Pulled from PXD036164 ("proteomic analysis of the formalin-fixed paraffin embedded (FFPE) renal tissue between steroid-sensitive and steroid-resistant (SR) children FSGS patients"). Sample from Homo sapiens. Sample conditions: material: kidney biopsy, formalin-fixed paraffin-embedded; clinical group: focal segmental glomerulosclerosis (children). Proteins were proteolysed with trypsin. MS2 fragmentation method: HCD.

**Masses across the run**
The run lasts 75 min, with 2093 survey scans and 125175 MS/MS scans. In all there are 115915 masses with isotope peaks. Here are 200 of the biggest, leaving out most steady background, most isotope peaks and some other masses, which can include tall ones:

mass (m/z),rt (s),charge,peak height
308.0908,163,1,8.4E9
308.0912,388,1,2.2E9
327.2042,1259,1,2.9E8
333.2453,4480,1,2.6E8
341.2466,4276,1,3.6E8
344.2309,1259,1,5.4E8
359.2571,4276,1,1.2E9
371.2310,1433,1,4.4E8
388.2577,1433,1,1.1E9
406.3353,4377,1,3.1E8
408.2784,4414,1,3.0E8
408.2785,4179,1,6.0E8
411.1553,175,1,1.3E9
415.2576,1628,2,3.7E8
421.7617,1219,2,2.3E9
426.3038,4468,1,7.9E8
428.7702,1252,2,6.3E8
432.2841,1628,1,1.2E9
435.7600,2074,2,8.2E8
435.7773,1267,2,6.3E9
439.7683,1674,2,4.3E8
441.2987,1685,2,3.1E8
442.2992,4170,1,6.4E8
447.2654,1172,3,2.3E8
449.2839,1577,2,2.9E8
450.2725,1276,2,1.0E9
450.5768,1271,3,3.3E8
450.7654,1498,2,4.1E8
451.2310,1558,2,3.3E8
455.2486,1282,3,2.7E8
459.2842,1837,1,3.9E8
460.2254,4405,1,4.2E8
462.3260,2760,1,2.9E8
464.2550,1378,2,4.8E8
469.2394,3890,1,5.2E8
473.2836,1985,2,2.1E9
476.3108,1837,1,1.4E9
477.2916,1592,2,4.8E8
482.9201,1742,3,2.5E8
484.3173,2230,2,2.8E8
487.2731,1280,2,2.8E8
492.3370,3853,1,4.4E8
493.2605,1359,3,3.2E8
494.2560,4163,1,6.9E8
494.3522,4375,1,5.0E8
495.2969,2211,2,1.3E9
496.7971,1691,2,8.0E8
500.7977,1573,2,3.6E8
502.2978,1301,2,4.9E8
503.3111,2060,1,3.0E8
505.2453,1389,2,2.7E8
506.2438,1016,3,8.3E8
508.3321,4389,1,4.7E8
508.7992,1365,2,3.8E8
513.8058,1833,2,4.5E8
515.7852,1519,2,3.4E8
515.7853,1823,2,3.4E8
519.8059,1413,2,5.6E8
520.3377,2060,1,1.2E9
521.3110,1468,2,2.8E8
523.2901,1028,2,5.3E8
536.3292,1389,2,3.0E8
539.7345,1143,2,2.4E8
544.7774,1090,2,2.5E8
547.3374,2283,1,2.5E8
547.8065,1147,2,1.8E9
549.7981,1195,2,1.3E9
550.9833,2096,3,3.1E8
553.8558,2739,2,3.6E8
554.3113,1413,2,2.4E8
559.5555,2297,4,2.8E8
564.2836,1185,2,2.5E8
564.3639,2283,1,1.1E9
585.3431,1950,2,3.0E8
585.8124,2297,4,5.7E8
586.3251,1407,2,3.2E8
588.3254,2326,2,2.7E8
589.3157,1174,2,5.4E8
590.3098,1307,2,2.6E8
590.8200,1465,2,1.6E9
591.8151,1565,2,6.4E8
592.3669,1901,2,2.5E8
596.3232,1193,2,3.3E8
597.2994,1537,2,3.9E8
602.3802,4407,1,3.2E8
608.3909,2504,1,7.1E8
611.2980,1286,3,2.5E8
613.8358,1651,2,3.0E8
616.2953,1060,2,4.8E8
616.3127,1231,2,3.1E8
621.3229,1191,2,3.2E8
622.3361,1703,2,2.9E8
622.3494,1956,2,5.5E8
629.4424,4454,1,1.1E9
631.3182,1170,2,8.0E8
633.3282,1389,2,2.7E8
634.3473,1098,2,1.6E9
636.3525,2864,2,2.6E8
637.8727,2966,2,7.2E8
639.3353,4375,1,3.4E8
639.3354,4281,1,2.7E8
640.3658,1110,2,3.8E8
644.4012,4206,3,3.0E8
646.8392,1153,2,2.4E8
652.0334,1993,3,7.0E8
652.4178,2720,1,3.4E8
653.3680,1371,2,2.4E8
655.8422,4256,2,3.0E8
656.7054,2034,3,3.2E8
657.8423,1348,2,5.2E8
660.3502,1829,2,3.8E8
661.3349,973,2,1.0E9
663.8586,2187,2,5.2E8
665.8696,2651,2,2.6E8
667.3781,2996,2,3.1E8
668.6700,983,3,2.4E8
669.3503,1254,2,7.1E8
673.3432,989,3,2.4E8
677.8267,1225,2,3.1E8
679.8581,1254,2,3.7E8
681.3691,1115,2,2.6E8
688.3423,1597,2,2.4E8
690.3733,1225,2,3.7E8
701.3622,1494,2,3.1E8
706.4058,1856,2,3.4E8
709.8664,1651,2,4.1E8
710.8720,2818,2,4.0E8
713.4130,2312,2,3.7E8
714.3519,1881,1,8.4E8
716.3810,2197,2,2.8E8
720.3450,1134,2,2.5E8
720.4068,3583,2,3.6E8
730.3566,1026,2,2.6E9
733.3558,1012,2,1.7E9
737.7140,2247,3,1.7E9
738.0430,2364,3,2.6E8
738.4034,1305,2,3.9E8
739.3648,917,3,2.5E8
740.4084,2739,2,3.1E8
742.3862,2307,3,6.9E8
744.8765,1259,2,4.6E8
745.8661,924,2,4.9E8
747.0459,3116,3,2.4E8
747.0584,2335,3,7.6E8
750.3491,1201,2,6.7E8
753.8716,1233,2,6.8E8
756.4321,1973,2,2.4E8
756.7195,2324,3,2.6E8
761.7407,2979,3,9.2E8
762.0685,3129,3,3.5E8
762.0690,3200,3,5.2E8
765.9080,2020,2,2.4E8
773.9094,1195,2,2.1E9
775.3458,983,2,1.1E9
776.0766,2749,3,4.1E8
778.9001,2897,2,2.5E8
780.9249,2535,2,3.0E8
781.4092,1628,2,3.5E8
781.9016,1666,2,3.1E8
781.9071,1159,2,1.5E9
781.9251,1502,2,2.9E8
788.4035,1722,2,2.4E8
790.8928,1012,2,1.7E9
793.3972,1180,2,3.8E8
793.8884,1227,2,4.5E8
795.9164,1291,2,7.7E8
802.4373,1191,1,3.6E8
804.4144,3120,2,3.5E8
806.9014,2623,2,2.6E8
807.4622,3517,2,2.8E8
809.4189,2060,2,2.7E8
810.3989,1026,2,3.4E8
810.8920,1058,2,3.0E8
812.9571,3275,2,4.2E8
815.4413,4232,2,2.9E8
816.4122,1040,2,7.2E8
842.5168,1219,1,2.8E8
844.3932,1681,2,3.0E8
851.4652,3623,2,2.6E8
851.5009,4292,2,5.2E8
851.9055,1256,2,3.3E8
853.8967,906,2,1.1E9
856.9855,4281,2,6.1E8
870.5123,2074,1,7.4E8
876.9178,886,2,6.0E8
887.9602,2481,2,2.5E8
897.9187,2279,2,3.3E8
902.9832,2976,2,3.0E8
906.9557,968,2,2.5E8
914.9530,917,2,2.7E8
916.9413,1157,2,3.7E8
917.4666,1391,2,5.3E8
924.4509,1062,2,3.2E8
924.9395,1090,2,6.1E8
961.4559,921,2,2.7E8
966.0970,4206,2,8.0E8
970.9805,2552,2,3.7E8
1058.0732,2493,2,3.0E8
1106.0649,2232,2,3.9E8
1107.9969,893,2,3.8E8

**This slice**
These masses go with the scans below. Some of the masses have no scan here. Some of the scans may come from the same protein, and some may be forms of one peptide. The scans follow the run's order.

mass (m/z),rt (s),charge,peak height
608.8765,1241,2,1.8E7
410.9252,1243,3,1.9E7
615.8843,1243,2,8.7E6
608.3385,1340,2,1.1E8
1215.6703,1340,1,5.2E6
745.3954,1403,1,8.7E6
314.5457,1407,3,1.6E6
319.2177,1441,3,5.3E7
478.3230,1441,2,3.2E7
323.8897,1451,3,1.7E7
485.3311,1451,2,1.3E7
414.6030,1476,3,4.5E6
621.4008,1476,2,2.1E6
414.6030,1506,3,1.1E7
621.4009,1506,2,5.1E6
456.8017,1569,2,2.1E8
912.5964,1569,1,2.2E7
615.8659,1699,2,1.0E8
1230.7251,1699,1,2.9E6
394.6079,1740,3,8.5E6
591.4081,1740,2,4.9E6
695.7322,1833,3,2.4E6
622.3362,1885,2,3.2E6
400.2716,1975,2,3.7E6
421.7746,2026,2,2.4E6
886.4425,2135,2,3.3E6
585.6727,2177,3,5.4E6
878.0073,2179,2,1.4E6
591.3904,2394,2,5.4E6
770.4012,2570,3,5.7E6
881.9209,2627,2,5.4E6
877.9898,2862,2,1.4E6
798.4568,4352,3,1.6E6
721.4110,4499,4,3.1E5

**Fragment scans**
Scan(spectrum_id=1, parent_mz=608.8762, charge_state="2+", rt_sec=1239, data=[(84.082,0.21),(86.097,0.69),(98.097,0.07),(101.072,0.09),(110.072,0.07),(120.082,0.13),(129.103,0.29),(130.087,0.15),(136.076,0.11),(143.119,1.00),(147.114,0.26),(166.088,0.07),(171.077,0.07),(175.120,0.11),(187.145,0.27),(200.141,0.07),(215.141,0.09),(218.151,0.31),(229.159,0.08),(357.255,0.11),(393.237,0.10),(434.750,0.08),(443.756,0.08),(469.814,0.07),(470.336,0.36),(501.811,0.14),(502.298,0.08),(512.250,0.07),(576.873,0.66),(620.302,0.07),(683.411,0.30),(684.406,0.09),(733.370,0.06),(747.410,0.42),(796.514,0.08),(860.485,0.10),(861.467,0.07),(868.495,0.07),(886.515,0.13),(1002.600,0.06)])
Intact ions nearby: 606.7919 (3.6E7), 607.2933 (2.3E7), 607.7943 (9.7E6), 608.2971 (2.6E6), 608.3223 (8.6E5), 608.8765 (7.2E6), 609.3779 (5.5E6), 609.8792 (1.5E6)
Hits:
#1 TLK(me)IPAM(ox)TIAK | tentative, 60%
#2 TLK(me)IP(ox)AMTIAK | doubtful, 25%
The doubt is over which residue is modified.
Source protein: 60 kDa heat shock protein, mitochondrial (HSPD1, P10809)
Matched peaks for the first candidate: imm(K-NH3) (84.082) | imm(L/I) (86.097) | y1-H2O (129.103) | y1-NH3 (130.087) | y1 (147.114) | a2 (187.145) | y2-H2O (200.141) | b2 (215.141) | y2 (218.151) | b3 (357.255) | b7++ (393.237) | b8-H2O++ (434.750) | b8++ (443.756) | b4 (470.336) | y9++ (501.811) | prec-CH4SO++ (576.873) | y7-CH4SO (683.411) | y7 (747.410) | y8 (860.485) | b8-H2O (868.495) | b8 (886.515) | y9 (1002.600)

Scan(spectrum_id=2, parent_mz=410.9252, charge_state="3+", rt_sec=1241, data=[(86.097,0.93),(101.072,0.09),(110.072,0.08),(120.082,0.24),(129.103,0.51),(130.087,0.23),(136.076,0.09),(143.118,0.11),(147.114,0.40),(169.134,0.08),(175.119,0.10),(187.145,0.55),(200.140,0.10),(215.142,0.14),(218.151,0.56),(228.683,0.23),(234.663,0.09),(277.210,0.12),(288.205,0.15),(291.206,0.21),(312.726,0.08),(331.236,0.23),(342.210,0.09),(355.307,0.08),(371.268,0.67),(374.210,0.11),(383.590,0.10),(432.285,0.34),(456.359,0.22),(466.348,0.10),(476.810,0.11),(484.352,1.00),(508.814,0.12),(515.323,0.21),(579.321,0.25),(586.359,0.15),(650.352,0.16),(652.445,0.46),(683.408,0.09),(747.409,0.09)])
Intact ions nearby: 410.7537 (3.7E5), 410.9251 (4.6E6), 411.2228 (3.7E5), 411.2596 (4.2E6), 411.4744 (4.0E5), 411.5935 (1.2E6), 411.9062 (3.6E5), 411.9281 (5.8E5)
Hits:
#1 TLK(me2)IPAM(ox)TIAK | fairly confident, 90%
Source protein: 60 kDa heat shock protein, mitochondrial (HSPD1, P10809)
Matched peaks: imm(L/I) (86.097) | y1-H2O (129.103) | y1-NH3 (130.087) | y1 (147.114) | a2 (187.145) | y2-H2O (200.140) | b2 (215.142) | y2 (218.151) | b5++ (291.206) | y3 (331.236) | y7-CH4SO++ (342.210) | b3 (371.268) | y7++ (374.210) | y4 (432.285) | a4 (456.359) | b4-H2O (466.348) | b4 (484.352) | y9++ (508.814) | y5-CH4SO (515.323) | y5 (579.321) | y6-CH4SO (586.359) | y6 (650.352) | b6 (652.445) | y7-CH4SO (683.408) | y7 (747.409)

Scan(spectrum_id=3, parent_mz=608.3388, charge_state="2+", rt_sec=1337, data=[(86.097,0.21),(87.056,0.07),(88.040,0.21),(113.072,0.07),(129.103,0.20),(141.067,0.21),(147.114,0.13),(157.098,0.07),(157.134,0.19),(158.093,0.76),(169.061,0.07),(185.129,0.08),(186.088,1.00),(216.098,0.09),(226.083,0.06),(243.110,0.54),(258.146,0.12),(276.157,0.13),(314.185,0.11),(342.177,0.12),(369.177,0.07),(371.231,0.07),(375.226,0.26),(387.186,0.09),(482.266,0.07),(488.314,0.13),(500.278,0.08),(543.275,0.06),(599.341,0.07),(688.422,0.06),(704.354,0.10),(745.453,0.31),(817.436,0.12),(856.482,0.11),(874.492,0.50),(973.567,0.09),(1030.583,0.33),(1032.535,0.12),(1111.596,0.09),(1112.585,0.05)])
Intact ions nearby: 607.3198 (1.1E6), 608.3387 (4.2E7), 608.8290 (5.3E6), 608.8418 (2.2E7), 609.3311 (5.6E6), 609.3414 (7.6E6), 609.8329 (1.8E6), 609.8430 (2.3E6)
Hits:
#1 NAGVEGSLIVEK | confident, 99%
Source protein: 60 kDa heat shock protein, mitochondrial (HSPD1, P10809)
Matched peaks: imm(L/I) (86.097) | a1 (87.056) | y1-H2O (129.103) | y1 (147.114) | internal-GV (157.098) | a2 (158.093) | b2-NH3 (169.061) | b2 (186.088) | b3-NH3 (226.083) | b3 (243.110) | y2-H2O (258.146) | y2 (276.157) | a4 (314.185) | b4 (342.177) | internal-GSLI (371.231) | y3 (375.226) | internal-EGSL (387.186) | y4 (488.314) | y6 (688.422) | y7 (745.453) | y8-H2O (856.482) | y8 (874.492) | y9 (973.567) | y10 (1030.583)

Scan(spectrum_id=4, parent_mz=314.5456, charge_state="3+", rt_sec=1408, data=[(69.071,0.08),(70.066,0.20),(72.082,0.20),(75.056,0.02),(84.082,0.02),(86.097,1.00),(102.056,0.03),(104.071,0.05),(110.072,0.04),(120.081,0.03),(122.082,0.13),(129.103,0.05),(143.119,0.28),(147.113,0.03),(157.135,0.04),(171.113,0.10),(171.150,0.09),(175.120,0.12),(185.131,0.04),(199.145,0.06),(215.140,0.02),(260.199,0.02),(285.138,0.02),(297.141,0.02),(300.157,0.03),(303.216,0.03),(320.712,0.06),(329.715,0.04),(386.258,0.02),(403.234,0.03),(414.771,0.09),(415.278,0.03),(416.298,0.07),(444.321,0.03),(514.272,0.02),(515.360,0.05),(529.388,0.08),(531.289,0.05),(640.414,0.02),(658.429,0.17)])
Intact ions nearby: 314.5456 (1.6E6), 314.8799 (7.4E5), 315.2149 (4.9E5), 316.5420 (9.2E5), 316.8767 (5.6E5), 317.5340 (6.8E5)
Hits:
#1 IGIEIIKR | confident, 99%
Source protein: 60 kDa heat shock protein, mitochondrial (HSPD1, P10809)
Matched peaks: imm(K-NH3) (84.082) | imm(L/I) (86.097) | imm(E) (102.056) | a2 (143.119) | b2 (171.113) | y1 (175.120) | internal-GIE (300.157) | y2 (303.216) | y5-H2O++ (320.712) | y5++ (329.715) | y6++ (386.258) | y7++ (414.771) | y3 (416.298) | y4 (529.388) | y5-H2O (640.414) | y5 (658.429)

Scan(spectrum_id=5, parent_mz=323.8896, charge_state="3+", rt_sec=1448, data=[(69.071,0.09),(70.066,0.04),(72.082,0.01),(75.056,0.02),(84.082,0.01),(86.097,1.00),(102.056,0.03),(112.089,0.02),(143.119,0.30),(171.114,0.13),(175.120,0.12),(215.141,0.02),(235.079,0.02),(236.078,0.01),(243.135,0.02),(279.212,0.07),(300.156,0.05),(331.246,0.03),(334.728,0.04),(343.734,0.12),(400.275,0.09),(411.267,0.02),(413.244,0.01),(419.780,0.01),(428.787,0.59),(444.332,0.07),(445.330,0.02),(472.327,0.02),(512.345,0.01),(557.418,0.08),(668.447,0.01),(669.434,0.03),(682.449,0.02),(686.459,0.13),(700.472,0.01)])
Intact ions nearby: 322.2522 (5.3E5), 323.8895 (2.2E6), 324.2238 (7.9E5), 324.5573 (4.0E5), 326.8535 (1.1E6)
Relative to scan 4, this peptide measures about 28.03 Da heavier. Shared peaks include scan 4's b2 and y1. Shifted by that mass, divided by the ion's charge: scan 4's y2 to 331.246, y3 to 444.332, y4 to 557.418, y5 to 686.459, y5++ to 343.734.
Hits:
#1 IGIEIIK(me2)R | fairly confident, 90%
Source protein: 60 kDa heat shock protein, mitochondrial (HSPD1, P10809)
Matched peaks: imm(L/I) (86.097) | imm(E) (102.056) | imm(R-NH3) (112.089) | a2 (143.119) | b2 (171.114) | y1 (175.120) | internal-IE-CO (215.141) | internal-IE (243.135) | y4++ (279.212) | internal-GIE (300.156) | y2 (331.246) | y5-H2O++ (334.728) | y5++ (343.734) | y6++ (400.275) | b4 (413.244) | y7-H2O++ (419.780) | y7++ (428.787) | y3 (444.332) | internal-EIIK(me2) (512.345) | y4 (557.418) | y5-H2O (668.447) | y5-NH3 (669.434) | y5 (686.459)

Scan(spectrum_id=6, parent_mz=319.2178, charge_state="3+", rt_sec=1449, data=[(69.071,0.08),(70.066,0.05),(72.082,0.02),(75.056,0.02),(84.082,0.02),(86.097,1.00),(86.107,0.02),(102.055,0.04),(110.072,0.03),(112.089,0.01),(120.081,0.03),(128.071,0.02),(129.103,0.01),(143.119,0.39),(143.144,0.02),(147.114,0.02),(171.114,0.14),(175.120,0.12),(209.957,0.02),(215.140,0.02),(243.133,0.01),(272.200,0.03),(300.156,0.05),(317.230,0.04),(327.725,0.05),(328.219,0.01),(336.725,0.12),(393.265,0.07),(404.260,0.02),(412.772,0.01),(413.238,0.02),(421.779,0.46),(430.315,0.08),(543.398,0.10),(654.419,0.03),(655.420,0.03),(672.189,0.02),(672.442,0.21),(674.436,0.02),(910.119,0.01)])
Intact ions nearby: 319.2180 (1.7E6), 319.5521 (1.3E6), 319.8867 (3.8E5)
Compared with scan 4, this peptide measures about 14.02 Da heavier. Shared peaks include that scan's b2 and y1. Shifted by that mass, divided by the ion's charge: scan 4's y2 to 317.230, y3 to 430.315, y4 to 543.398, y5 to 672.442, y5++ to 336.725.
Hits:
#1 IGIEIIK(me)R | fairly confident, 90%
Source protein: 60 kDa heat shock protein, mitochondrial (HSPD1, P10809)
Matched peaks: imm(L/I) (86.097) | imm(E) (102.055) | imm(R-NH3) (112.089) | a2 (143.119) | b2 (171.114) | y1 (175.120) | internal-IE-CO (215.140) | internal-IE (243.133) | y4++ (272.200) | internal-GIE (300.156) | y2 (317.230) | y5++ (336.725) | y6++ (393.265) | y7-H2O++ (412.772) | b4 (413.238) | y7++ (421.779) | y3 (430.315) | y4 (543.398) | y5-H2O (654.419) | y5-NH3 (655.420) | y5 (672.442)

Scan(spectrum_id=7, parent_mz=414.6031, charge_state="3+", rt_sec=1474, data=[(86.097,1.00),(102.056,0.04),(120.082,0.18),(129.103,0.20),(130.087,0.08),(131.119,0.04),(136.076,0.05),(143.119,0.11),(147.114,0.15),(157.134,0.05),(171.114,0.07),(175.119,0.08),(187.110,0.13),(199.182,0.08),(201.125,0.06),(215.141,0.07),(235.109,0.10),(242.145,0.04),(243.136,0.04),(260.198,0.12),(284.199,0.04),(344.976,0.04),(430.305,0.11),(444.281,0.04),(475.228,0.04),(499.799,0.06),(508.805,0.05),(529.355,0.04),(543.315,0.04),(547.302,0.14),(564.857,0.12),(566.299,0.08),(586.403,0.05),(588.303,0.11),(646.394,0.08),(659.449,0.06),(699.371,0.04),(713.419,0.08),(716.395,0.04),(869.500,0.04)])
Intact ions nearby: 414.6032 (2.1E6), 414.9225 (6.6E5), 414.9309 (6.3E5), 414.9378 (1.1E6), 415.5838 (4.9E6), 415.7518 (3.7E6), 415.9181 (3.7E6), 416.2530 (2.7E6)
Hits:
#1 LAK(me2)LSDGVAVLK | leaning, 80%
#2 other | doubtful, 20%
Source protein: 60 kDa heat shock protein, mitochondrial (HSPD1, P10809), if the peptide is right
Matched peaks: imm(L/I) (86.097) | y1-H2O (129.103) | y1-NH3 (130.087) | internal-VA-CO (143.119) | y1 (147.114) | a2 (157.134) | internal-VA (171.114) | internal-LS (201.125) | y2 (260.198) | internal-AVL (284.199) | y4 (430.305) | y11++ (564.857) | b7 (713.419)

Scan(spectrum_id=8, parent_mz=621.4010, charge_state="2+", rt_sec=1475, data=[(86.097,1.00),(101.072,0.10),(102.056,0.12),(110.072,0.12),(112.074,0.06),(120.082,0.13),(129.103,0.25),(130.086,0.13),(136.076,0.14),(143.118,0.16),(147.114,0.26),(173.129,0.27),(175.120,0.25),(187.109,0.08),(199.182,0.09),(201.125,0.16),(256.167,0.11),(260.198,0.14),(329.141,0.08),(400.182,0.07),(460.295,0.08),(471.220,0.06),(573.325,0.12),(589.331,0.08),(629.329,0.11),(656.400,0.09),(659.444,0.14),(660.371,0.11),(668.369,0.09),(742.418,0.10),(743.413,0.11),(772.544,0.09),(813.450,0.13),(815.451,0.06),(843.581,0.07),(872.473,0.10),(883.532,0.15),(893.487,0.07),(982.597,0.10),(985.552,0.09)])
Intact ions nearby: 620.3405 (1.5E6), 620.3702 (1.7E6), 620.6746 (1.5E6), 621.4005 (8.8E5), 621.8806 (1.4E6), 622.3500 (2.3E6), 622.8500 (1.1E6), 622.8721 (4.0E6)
Hits:
#1 LAK(me2)LSDGVAVLK | doubtful, 35%
#2 other | leaning, 65%
Source protein: 60 kDa heat shock protein, mitochondrial (HSPD1, P10809), if the peptide is right
Matched peaks: imm(L/I) (86.097) | y1-H2O (129.103) | y1-NH3 (130.086) | y1 (147.114) | y2 (260.198) | b6 (656.400) | b9 (883.532) | b10 (982.597)

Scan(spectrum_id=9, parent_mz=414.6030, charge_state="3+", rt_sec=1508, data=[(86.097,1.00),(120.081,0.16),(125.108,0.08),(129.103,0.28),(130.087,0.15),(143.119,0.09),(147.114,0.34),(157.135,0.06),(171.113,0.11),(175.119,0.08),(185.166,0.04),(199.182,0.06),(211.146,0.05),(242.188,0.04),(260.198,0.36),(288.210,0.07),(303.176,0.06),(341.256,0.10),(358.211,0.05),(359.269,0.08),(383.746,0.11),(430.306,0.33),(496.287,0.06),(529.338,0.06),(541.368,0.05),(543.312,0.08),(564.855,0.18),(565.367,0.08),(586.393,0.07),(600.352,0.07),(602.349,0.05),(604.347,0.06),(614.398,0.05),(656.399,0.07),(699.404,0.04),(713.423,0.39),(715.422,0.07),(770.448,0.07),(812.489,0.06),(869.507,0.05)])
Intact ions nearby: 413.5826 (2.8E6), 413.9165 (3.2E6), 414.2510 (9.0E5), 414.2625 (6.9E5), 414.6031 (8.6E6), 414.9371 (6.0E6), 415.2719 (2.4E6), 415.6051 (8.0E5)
Hits:
#1 LAK(me2)LSDGVAVLK | fairly confident, 90%
Source protein: 60 kDa heat shock protein, mitochondrial (HSPD1, P10809)
Matched peaks: imm(L/I) (86.097) | y1-H2O (129.103) | y1-NH3 (130.087) | internal-VA-CO (143.119) | y1 (147.114) | a2 (157.135) | internal-VA (171.113) | y2-H2O (242.188) | y2 (260.198) | b3 (341.256) | y3 (359.269) | y4 (430.306) | y10++ (529.338) | b5 (541.368) | y11++ (564.855) | y6 (586.393) | b6 (656.399) | b7 (713.423) | y8-H2O (770.448) | b8 (812.489)

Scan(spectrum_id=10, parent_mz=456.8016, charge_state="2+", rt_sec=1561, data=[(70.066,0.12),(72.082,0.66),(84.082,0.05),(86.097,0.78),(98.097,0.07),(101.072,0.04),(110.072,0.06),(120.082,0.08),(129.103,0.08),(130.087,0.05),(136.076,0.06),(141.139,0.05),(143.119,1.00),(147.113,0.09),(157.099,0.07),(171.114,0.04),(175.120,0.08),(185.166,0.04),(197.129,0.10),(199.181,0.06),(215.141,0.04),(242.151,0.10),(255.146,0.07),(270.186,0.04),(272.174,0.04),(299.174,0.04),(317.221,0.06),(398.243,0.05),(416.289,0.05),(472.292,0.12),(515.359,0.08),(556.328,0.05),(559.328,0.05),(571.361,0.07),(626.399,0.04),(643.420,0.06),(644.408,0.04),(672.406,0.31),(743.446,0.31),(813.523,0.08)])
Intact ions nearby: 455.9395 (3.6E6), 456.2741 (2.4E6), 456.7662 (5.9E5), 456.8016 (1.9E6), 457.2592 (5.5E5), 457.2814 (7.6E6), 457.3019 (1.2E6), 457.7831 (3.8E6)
Hits:
#1 VGLQVVAVK | confident, 99%
Source protein: 60 kDa heat shock protein, mitochondrial (HSPD1, P10809)
Matched peaks: imm(V) (72.082) | imm(K-NH3) (84.082) | imm(L/I) (86.097) | imm(Q) (101.072) | a2 (129.103) | y1-NH3 (130.087) | internal-GL-CO (143.119) | y1 (147.113) | b2 (157.099) | internal-GL (171.114) | internal-LQ (242.151) | b3 (270.186) | internal-GLQ (299.174) | y3 (317.221) | b4 (398.243) | y4 (416.289) | y5 (515.359) | y6-NH3 (626.399) | y6 (643.420) | y8 (813.523)

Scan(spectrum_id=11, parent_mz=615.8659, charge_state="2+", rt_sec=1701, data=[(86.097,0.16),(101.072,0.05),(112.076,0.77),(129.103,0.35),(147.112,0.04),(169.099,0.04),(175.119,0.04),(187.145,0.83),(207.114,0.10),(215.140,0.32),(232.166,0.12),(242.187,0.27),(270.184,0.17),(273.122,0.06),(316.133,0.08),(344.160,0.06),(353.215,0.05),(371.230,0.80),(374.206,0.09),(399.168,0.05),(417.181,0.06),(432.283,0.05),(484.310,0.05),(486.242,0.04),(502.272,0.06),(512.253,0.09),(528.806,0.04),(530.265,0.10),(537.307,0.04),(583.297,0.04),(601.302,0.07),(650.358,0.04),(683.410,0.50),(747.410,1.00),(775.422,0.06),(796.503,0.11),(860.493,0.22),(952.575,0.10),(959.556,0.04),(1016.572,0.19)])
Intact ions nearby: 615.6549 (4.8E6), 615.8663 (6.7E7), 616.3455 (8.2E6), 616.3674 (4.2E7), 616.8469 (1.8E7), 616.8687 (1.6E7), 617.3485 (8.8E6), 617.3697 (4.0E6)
Same neutral mass as scan 2, at another charge, but 8 min later. A modification may sit on another residue here, which would move the fragments between the two sites. Recurring here: scan 2's b2, y1, y4, y6, y7 and y7++.
Hits:
#1 TLK(fo)IPAM(ox)TIAK | fairly confident, 90%
Source protein: 60 kDa heat shock protein, mitochondrial (HSPD1, P10809)
Matched peaks: imm(L/I) (86.097) | y1-H2O (129.103) | y1 (147.112) | internal-PA (169.099) | a2 (187.145) | b2 (215.140) | internal-LK(fo)-CO (242.187) | internal-LK(fo) (270.184) | internal-PAM(ox) (316.133) | b3-H2O (353.215) | b3 (371.230) | y7++ (374.206) | internal-PAM(ox)T (417.181) | y4 (432.283) | b4 (484.310) | internal-PAM(ox)TI (530.265) | internal-PAM(ox)TIA (601.302) | y6 (650.358) | y7-CH4SO (683.410) | y7 (747.410) | y8 (860.493) | y9 (1016.572)

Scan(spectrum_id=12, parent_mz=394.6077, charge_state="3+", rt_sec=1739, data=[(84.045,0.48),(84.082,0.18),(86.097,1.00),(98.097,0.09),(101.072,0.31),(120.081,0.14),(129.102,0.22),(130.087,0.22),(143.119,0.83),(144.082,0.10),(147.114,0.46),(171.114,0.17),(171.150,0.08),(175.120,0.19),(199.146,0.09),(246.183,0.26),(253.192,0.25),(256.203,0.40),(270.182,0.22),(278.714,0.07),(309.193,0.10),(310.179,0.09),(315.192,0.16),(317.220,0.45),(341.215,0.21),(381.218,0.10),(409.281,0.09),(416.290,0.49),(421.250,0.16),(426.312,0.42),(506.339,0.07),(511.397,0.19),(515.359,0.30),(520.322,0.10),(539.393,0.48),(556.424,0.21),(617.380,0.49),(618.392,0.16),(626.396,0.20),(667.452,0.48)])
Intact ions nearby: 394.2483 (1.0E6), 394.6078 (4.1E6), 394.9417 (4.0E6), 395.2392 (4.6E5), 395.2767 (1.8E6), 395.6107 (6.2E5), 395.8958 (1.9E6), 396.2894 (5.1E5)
Relative to scan 10, the neutral mass is about 269.21 Da heavier. Shared peaks include scan 10's y1, y3, y4 and y5. Moved by the same mass: that scan's b2 to 426.312 (b4 here), b3 to 539.393 (b5 here), b4 to 667.452 (b6 here).
Hits:
#1 LK(me2)VGLQVVAVK | fairly confident, 85%
#2 other | doubtful, 15%
Source protein: 60 kDa heat shock protein, mitochondrial (HSPD1, P10809)
Matched peaks: imm(Q-NH3) (84.045) | imm(K-NH3) (84.082) | imm(L/I) (86.097) | imm(Q) (101.072) | y1-H2O (129.102) | y1-NH3 (130.087) | internal-GL-CO (143.119) | y1 (147.114) | internal-GL (171.114) | internal-VV-CO (171.150) | internal-VV (199.146) | y2 (246.183) | b2-NH3 (253.192) | internal-K(me2)V (256.203) | internal-VGL (270.182) | y3 (317.220) | b4-NH3 (409.281) | y4 (416.290) | b4 (426.312) | a5 (511.397) | y5 (515.359) | b5 (539.393) | y6-NH3 (626.396) | b6 (667.452)

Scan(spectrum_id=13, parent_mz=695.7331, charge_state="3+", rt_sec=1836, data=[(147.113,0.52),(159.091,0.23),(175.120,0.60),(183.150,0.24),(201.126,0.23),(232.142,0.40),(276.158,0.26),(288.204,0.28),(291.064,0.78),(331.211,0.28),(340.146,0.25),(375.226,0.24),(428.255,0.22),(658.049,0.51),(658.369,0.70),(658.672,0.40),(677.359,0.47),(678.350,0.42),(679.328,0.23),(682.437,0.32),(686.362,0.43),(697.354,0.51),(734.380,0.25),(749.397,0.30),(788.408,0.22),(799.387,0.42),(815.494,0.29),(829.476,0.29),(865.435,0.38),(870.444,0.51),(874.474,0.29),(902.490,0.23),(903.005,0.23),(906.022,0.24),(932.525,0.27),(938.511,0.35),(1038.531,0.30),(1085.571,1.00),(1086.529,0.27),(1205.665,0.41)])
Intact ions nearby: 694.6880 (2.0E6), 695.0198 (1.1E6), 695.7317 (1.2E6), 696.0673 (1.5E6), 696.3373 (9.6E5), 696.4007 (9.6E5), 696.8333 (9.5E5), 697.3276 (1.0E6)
Hits: unknown

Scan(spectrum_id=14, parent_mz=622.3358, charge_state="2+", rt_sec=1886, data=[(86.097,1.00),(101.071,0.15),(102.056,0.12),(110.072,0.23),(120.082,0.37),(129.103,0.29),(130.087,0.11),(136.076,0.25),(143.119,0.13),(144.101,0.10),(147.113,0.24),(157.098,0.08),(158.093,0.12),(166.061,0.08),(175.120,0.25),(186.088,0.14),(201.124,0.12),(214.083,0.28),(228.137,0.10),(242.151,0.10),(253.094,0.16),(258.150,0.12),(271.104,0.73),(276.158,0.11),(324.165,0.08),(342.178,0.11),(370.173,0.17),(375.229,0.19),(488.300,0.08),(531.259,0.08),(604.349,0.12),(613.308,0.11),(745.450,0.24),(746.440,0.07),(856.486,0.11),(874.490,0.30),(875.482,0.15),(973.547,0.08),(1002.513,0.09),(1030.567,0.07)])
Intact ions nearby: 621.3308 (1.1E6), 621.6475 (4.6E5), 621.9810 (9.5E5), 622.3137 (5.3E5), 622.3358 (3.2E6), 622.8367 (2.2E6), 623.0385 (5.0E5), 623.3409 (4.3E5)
Compared with scan 3, the neutral mass is about 27.99 Da heavier. Recurring here: that scan's y1, y2, y3, y7, y8, y9 and y10. Moved by the same mass: that scan's b2 to 214.083, b3 to 271.104, b4 to 370.173.
Hits:
#1 (fo)-NAGVEGSLIVEK | fairly confident, 85%
#2 other | doubtful, 15%
Source protein: 60 kDa heat shock protein, mitochondrial (HSPD1, P10809)
Matched peaks: imm(L/I) (86.097) | imm(E) (102.056) | y1-H2O (129.103) | y1-NH3 (130.087) | y1 (147.113) | internal-GV (157.098) | a2 (186.088) | internal-SL (201.124) | b2 (214.083) | internal-AGV (228.137) | b3-H2O (253.094) | y2-H2O (258.150) | b3 (271.104) | y2 (276.158) | a4 (342.178) | b4 (370.173) | y3 (375.229) | y7 (745.450) | y8-H2O (856.486) | y8 (874.490) | y9 (973.547) | y10 (1030.567)

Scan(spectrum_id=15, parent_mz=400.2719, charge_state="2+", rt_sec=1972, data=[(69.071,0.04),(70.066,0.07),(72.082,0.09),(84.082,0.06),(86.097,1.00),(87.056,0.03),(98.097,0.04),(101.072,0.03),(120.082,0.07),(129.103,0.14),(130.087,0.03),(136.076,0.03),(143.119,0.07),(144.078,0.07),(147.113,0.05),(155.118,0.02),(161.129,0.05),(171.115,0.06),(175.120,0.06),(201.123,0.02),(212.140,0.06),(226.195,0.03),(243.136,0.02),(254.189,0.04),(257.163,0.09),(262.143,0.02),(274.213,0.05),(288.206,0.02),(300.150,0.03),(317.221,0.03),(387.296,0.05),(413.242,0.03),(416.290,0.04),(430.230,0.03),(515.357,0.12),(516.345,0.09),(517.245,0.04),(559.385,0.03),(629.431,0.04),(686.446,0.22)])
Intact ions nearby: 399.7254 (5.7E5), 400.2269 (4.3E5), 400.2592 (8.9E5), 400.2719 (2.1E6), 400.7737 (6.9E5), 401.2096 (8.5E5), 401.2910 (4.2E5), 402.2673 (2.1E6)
Hits: no confident match

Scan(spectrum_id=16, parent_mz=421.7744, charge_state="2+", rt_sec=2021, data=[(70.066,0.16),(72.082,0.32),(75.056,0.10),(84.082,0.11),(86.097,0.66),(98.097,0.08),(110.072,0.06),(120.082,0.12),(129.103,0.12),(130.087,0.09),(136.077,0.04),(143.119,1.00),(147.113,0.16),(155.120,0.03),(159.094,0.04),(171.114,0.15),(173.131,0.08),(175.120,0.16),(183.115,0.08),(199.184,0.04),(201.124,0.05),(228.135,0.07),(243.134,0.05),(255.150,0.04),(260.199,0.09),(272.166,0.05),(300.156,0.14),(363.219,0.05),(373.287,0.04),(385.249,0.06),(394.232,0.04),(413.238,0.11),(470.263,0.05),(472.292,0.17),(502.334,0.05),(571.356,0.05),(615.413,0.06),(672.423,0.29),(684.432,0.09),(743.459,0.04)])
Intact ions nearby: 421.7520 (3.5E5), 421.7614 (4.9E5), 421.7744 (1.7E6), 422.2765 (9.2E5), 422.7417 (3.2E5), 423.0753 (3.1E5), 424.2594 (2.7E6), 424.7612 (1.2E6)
Hits:
#1 (cam)-IGIEIIK | fairly confident, 85%
#2 other | doubtful, 15%
Source protein: 60 kDa heat shock protein, mitochondrial (HSPD1, P10809)
Matched peaks: imm(K-NH3) (84.082) | imm(L/I) (86.097) | y1-H2O (129.103) | y1-NH3 (130.087) | a1 (143.119) | y1 (147.113) | b1 (171.114) | b2 (228.135) | internal-IE (243.134) | y2 (260.199) | internal-GIE (300.156) | y3 (373.287) | b4 (470.263) | y5 (615.413)

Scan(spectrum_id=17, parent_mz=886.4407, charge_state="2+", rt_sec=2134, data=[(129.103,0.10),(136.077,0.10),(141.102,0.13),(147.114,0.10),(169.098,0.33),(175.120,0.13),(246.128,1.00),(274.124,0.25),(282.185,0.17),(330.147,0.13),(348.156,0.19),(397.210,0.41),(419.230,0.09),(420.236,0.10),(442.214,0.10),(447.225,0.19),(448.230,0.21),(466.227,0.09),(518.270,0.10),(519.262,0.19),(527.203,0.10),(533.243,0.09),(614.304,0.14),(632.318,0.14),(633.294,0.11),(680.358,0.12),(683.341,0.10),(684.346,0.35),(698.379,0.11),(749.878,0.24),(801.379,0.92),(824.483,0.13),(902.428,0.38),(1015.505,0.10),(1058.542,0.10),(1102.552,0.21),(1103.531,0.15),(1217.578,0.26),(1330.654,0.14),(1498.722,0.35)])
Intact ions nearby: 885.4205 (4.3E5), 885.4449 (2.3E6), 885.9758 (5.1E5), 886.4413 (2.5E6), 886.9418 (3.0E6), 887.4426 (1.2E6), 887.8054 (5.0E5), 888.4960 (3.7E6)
Hits:
#1 C(cam)IPALDSLTPANEDQK | confident, 99%
Source protein: 60 kDa heat shock protein, mitochondrial (HSPD1, P10809)
Matched peaks: y1-H2O (129.103) | internal-PA-CO (141.102) | y1 (147.114) | internal-PA (169.098) | a2 (246.128) | b2 (274.124) | internal-IPA (282.185) | internal-PALD (397.210) | b4 (442.214) | y5 (633.294) | y14++ (749.878) | y7 (801.379) | y8 (902.428) | y9 (1015.505) | y10 (1102.552) | y11 (1217.578) | y12 (1330.654)

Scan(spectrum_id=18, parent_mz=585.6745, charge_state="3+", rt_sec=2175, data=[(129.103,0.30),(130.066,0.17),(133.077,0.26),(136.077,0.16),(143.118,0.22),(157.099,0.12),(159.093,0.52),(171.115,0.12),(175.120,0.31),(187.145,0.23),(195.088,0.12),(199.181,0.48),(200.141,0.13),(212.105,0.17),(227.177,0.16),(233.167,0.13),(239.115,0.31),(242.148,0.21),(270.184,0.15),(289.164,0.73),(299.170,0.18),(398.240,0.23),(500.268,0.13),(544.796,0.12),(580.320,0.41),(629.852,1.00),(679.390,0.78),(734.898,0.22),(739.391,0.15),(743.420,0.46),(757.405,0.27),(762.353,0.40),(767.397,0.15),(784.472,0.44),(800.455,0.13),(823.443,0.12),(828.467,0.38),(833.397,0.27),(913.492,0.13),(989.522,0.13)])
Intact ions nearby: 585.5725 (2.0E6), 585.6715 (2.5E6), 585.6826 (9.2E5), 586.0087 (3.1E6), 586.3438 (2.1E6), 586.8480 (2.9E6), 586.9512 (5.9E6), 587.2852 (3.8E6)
Compared with scan 10, the neutral mass is about 842.41 Da heavier. Shared peaks include that scan's b2, b3 and b4. Moved by the same mass: that scan's y1 to 989.522 (y9 here).
Hits:
#1 VGLQVVAVK(me2)APGFGDNR | fairly confident, 90%
Source protein: 60 kDa heat shock protein, mitochondrial (HSPD1, P10809)
Matched peaks: a2 (129.103) | internal-GL-CO (143.118) | b2 (157.099) | internal-GL (171.115) | y1 (175.120) | b3 (270.184) | y2 (289.164) | b4 (398.240) | y10++ (544.796) | y11++ (580.320) | y12++ (629.852) | y13++ (679.390) | y14-NH3++ (734.898) | y14++ (743.420) | y7 (762.353) | y16++ (828.467) | y8 (833.397) | y9 (989.522)

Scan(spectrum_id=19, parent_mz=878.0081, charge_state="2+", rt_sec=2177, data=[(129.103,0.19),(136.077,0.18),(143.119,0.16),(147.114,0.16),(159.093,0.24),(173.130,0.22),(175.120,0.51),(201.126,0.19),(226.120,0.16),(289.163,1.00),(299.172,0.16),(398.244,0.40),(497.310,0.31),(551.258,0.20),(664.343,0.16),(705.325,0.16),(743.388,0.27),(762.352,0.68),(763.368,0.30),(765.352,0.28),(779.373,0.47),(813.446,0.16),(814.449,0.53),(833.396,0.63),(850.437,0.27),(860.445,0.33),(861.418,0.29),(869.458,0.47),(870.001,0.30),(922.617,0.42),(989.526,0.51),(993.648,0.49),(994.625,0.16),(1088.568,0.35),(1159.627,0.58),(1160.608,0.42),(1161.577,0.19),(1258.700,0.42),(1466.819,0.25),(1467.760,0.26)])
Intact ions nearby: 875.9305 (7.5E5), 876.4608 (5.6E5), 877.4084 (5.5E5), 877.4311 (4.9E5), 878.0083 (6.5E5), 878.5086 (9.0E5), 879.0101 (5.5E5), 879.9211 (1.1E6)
Same neutral mass as scan 18, at another charge and at about the same time. Recurring here: that scan's b4, y1, y2, y7, y8 and y9.
Hits:
#1 VGLQVVAVK(me2)APGFGDNR | fairly confident, 90%
Source protein: 60 kDa heat shock protein, mitochondrial (HSPD1, P10809)
Matched peaks: a2 (129.103) | y1 (175.120) | internal-APG (226.120) | y2 (289.163) | internal-GLQ (299.172) | b4 (398.244) | b5 (497.310) | y7 (762.352) | y8 (833.396) | b9 (922.617) | y9 (989.526) | b10 (993.648) | y10 (1088.568) | y11 (1159.627) | y12 (1258.700) | b15 (1466.819)

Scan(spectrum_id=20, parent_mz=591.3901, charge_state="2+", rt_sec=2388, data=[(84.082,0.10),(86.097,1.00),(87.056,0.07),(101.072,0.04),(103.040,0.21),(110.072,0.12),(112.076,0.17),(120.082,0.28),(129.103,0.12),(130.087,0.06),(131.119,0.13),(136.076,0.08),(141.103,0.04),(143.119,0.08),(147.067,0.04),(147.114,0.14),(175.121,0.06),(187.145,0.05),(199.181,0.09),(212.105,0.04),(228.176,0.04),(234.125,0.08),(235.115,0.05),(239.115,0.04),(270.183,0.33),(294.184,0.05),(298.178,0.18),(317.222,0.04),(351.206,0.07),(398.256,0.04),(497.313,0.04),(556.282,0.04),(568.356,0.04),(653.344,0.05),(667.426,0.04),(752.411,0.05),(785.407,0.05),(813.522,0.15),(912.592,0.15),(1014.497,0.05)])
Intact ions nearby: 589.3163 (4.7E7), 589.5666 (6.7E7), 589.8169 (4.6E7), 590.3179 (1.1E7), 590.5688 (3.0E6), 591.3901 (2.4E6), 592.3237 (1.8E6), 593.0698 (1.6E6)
Relative to scan 10, the neutral mass is about 269.18 Da heavier. Shared peaks include scan 10's y1, y3 and y8. Shifted by that mass: scan 10's b4 to 667.426 (b6 here), y6 to 912.592 (y9 here).
Hits:
#1 LK(fo)VGLQVVAVK | tentative, 50%
#2 (fo)-LKVGLQVVAVK | doubtful, 35%
The doubt is over which residue is modified.
Source protein: 60 kDa heat shock protein, mitochondrial (HSPD1, P10809)
Matched peaks for the first candidate: imm(K-NH3) (84.082) | imm(L/I) (86.097) | imm(Q) (101.072) | y1-H2O (129.103) | y1-NH3 (130.087) | y1 (147.114) | b2 (270.183) | y3 (317.222) | b6 (667.426) | y8 (813.522) | y9 (912.592)

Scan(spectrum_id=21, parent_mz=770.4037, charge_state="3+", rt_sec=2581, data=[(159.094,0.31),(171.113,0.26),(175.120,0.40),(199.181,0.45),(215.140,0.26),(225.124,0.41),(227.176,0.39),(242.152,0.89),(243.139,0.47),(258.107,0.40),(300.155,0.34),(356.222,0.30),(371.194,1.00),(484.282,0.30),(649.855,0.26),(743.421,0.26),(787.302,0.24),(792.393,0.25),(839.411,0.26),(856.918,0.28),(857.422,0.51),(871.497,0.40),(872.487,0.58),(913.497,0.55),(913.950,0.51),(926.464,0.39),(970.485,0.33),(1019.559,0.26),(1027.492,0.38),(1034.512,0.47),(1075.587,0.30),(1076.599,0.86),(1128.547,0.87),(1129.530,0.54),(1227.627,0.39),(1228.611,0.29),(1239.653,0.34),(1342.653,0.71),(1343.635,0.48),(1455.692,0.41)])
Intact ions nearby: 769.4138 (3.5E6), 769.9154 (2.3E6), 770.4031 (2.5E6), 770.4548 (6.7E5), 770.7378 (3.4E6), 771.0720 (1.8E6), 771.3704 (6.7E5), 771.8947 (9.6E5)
Hits:
#1 IQEIIEQLDVTTSEYEK(me)EK | tentative, 40%
#2 IQEIIEQLDVTTSE(me)YEKEK | doubtful, 15%
#3 IQEIIEQLDVTTSEYE(me)KEK | doubtful, 15%
#4 IQEIIEQLDVTTSEYEKE(me)K | doubtful, 15%
#5 other | doubtful, 15%
The doubt is over which residue is modified.
Source protein: 60 kDa heat shock protein, mitochondrial (HSPD1, P10809)
Matched peaks for the first candidate: b2-NH3 (225.124) | b2 (242.152) | internal-EII (356.222) | b3 (371.194) | b4 (484.282) | y13++ (792.393) | y6 (839.411) | y14++ (856.918) | y14++ iso1 (857.422) | y7 (926.464) | y8 (1027.492) | y17++ (1034.512) | y9 (1128.547) | y10 (1227.627) | y11 (1342.653)

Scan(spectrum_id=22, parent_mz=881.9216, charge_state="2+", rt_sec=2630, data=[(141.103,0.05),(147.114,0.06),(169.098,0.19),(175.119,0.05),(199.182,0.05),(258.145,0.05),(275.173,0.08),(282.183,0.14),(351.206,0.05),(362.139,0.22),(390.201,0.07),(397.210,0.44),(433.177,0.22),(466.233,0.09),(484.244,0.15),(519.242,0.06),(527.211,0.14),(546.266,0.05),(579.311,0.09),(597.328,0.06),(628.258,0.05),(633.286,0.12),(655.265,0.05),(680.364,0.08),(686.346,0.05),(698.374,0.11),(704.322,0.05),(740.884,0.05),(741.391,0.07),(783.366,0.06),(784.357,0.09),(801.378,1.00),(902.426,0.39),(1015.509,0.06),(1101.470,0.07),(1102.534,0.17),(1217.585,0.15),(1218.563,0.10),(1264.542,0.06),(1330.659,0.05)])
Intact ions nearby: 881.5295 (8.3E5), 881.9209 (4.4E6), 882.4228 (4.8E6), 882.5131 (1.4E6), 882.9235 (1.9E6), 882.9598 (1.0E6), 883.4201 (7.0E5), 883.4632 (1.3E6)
Relative to scan 17, the neutral mass is about 9.04 Da lighter. The peaks in common include that scan's y1, y5, y7, y8, y9, y10, y11 and y12. Shifted by that mass: scan 17's b4 to 433.177.
Hits:
#1 C(triox)IPALDSLTPANEDQK | fairly confident, 85%
#2 other | doubtful, 15%
Source protein: 60 kDa heat shock protein, mitochondrial (HSPD1, P10809)
Matched peaks: internal-PA-CO (141.103) | y1 (147.114) | internal-PA (169.098) | y2-NH3 (258.145) | y2 (275.173) | internal-IPA (282.183) | b3 (362.139) | y3 (390.201) | internal-PALD (397.210) | b4 (433.177) | internal-PALDS (484.244) | y4 (519.242) | internal-PANED (527.211) | b5 (546.266) | internal-PALDSL (597.328) | y5 (633.286) | y6 (704.322) | y7-H2O (783.366) | y7-NH3 (784.357) | y7 (801.378) | y8 (902.426) | y9 (1015.509) | y10 (1102.534) | y11 (1217.585) | y12 (1330.659)

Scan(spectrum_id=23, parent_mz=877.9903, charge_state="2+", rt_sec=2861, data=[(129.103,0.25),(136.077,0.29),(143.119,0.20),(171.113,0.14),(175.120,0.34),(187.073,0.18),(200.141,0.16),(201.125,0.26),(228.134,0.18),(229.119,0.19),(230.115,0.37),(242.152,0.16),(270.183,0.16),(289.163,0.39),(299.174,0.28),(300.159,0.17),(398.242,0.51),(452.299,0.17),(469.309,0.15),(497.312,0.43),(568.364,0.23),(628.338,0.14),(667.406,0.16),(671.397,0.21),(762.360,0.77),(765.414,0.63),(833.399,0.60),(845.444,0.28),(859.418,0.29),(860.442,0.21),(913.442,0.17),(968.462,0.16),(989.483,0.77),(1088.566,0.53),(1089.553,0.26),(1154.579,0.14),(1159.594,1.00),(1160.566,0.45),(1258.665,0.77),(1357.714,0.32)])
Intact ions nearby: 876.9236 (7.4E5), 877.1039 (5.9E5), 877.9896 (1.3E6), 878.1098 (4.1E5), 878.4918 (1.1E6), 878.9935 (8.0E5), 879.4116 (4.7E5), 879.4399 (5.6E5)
The same precursor as scan 19, but 11 min later. A modification may sit on another residue here, which would move the fragments between the two sites. The peaks in common include scan 19's b4, b5, y1, y2, y7, y8 and y10.
Hits:
#1 VGLQVVAVK(fo)APGFGDNR | fairly confident, 90%
Source protein: 60 kDa heat shock protein, mitochondrial (HSPD1, P10809)
Matched peaks: a2 (129.103) | internal-GL-CO (143.119) | internal-GL (171.113) | y1 (175.120) | internal-QV-CO (200.141) | internal-QV (228.134) | internal-LQ (242.152) | b3 (270.183) | y2 (289.163) | internal-GLQ (299.174) | b4 (398.242) | b5 (497.312) | y7 (762.360) | y8 (833.399) | y9 (989.483) | y10 (1088.566) | y11 (1159.594) | y12 (1258.665) | y13 (1357.714)

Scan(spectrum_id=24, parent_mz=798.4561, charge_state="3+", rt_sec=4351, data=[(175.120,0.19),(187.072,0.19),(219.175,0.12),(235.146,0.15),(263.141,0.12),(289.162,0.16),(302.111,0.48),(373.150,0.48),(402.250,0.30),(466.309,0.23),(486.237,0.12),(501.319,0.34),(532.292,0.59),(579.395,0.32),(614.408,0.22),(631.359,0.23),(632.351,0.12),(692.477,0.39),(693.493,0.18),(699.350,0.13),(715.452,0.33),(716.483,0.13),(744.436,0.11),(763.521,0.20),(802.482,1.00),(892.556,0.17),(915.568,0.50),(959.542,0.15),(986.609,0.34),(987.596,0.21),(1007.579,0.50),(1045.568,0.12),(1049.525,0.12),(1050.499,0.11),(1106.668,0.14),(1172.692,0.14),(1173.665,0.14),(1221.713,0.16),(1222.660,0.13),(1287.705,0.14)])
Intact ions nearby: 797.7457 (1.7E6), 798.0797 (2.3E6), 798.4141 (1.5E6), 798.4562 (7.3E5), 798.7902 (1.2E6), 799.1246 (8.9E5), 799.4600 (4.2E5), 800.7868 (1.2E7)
Hits:
#1 (fo)-KPLVIIAEDVDGEALSTLVLNR | leaning, 75%
#2 K(fo)PLVIIAEDVDGEALSTLVLNR | doubtful, 5%
#3 other | doubtful, 20%
The doubt is over which residue is modified.
Source protein: 60 kDa heat shock protein, mitochondrial (HSPD1, P10809), if the peptide is right
Matched peaks for the first candidate: y1 (175.120) | internal-GE (187.072) | y2 (289.162) | y3 (402.250) | b4 (466.309) | y4 (501.319) | b5 (579.395) | y5 (614.408) | b6 (692.477) | y6 (715.452) | b7 (763.521) | y7 (802.482) | b8 (892.556) | y8 (915.568) | y9 (986.609) | b9 (1007.579) | b10 (1106.668) | y11 (1172.692) | y12 (1287.705)

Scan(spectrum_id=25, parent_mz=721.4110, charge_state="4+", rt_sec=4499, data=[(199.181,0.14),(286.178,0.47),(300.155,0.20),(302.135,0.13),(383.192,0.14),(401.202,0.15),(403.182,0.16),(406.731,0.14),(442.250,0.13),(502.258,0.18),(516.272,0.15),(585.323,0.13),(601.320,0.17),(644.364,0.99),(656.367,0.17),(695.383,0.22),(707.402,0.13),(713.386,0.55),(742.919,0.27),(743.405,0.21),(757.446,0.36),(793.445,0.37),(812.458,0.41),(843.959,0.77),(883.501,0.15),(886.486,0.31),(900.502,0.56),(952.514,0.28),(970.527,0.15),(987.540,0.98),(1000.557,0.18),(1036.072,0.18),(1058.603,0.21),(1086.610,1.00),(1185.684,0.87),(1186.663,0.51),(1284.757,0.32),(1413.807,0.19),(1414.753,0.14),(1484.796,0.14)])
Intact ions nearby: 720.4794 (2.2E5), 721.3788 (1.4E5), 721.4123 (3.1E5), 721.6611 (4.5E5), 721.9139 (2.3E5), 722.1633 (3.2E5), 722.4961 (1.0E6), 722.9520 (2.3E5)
Hits:
#1 TALLDAAGVASLLTTAEVVVTEIPK(me)EEK | doubtful, 30%
#2 TALLDAAGVASLLTTAEVVVTEIPKE(me)EK | doubtful, 25%
#3 TALLDAAGVASLLTTAEVVVTEIPKEE(me)K | doubtful, 25%
#4 TALLDAAGVASLLTTAEVVVTEIPKEEK(me) | doubtful, 5%
The doubt is over which residue is modified.
Source protein: 60 kDa heat shock protein, mitochondrial (HSPD1, P10809)
Matched peaks for the first candidate: b3 (286.178) | internal-LDA (300.155) | internal-TAE (302.135) | internal-K(me)EE-H2O (383.192) | internal-K(me)EE (401.202) | internal-TTAE (403.182) | b6 (585.323) | y5 (644.364) | b7 (656.367) | b8-H2O (695.383) | y12++ (707.402) | b8 (713.386) | y13++ (742.919) | y6 (757.446) | y14++ (793.445) | b9 (812.458) | y15++ (843.959) | b10 (883.501) | y7 (886.486) | y16++ (900.502) | b11-H2O (952.514) | b11 (970.527) | y8 (987.540) | y18++ (1000.557) | y19++ (1036.072) | y9 (1086.610) | y10 (1185.684) | y11 (1284.757) | y12 (1413.807) | y13 (1484.796)

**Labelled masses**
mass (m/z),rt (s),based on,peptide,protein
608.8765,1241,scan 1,TLK(me)IPAM(ox)TIAK (site uncertain),HSPD1
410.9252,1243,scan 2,TLK(me2)IPAM(ox)TIAK,HSPD1
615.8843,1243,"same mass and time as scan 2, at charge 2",TLK(me2)IPAM(ox)TIAK,HSPD1
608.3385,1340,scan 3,NAGVEGSLIVEK,HSPD1
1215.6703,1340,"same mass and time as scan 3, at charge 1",NAGVEGSLIVEK,HSPD1
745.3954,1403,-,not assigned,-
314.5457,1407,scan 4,IGIEIIKR,HSPD1
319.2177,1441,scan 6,IGIEIIK(me)R,HSPD1
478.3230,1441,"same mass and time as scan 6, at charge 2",IGIEIIK(me)R,HSPD1
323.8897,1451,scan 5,IGIEIIK(me2)R,HSPD1
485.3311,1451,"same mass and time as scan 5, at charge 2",IGIEIIK(me2)R,HSPD1
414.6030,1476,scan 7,LAK(me2)LSDGVAVLK (uncertain),"HSPD1, if the peptide is right"
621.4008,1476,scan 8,LAK(me2)LSDGVAVLK (only a guess),"HSPD1, if the peptide is right"
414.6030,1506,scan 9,LAK(me2)LSDGVAVLK,HSPD1
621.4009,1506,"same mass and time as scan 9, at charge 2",LAK(me2)LSDGVAVLK,HSPD1
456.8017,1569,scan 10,VGLQVVAVK,HSPD1
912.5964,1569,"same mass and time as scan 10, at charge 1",VGLQVVAVK,HSPD1
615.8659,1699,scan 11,TLK(fo)IPAM(ox)TIAK,HSPD1
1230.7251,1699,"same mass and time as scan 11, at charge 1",TLK(fo)IPAM(ox)TIAK,HSPD1
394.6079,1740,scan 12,LK(me2)VGLQVVAVK,HSPD1
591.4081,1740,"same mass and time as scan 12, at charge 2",LK(me2)VGLQVVAVK,HSPD1
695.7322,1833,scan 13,not assigned,-
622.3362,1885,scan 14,(fo)-NAGVEGSLIVEK,HSPD1
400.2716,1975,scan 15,not assigned,-
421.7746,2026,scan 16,(cam)-IGIEIIK,HSPD1
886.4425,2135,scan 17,C(cam)IPALDSLTPANEDQK,HSPD1
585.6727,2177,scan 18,VGLQVVAVK(me2)APGFGDNR,HSPD1
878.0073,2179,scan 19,VGLQVVAVK(me2)APGFGDNR,HSPD1
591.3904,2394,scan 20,LK(fo)VGLQVVAVK (site uncertain),HSPD1
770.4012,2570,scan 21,IQEIIEQLDVTTSEYEK(me)EK (site uncertain),HSPD1
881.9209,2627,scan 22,C(triox)IPALDSLTPANEDQK,HSPD1
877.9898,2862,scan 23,VGLQVVAVK(fo)APGFGDNR,HSPD1
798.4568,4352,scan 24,(fo)-KPLVIIAEDVDGEALSTLVLNR (uncertain),"HSPD1, if the peptide is right"
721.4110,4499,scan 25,TALLDAAGVASLLTTAEVVVTEIPK(me)EEK (site uncertain),HSPD1

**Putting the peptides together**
- Scans 1, 2, 3, 4, 5, 6, 9, 10, 11, 12, 14, 16, 17, 18, 19, 20, 21, 22, 23 and 25: 11 peptides of 60 kDa heat shock protein, mitochondrial (HSPD1, P10809). These scans cover residues 291-309, 371-389, 394-405, 447-493 and 527-554 of its 573 residues. Scans 7, 8 and 24 may belong here too.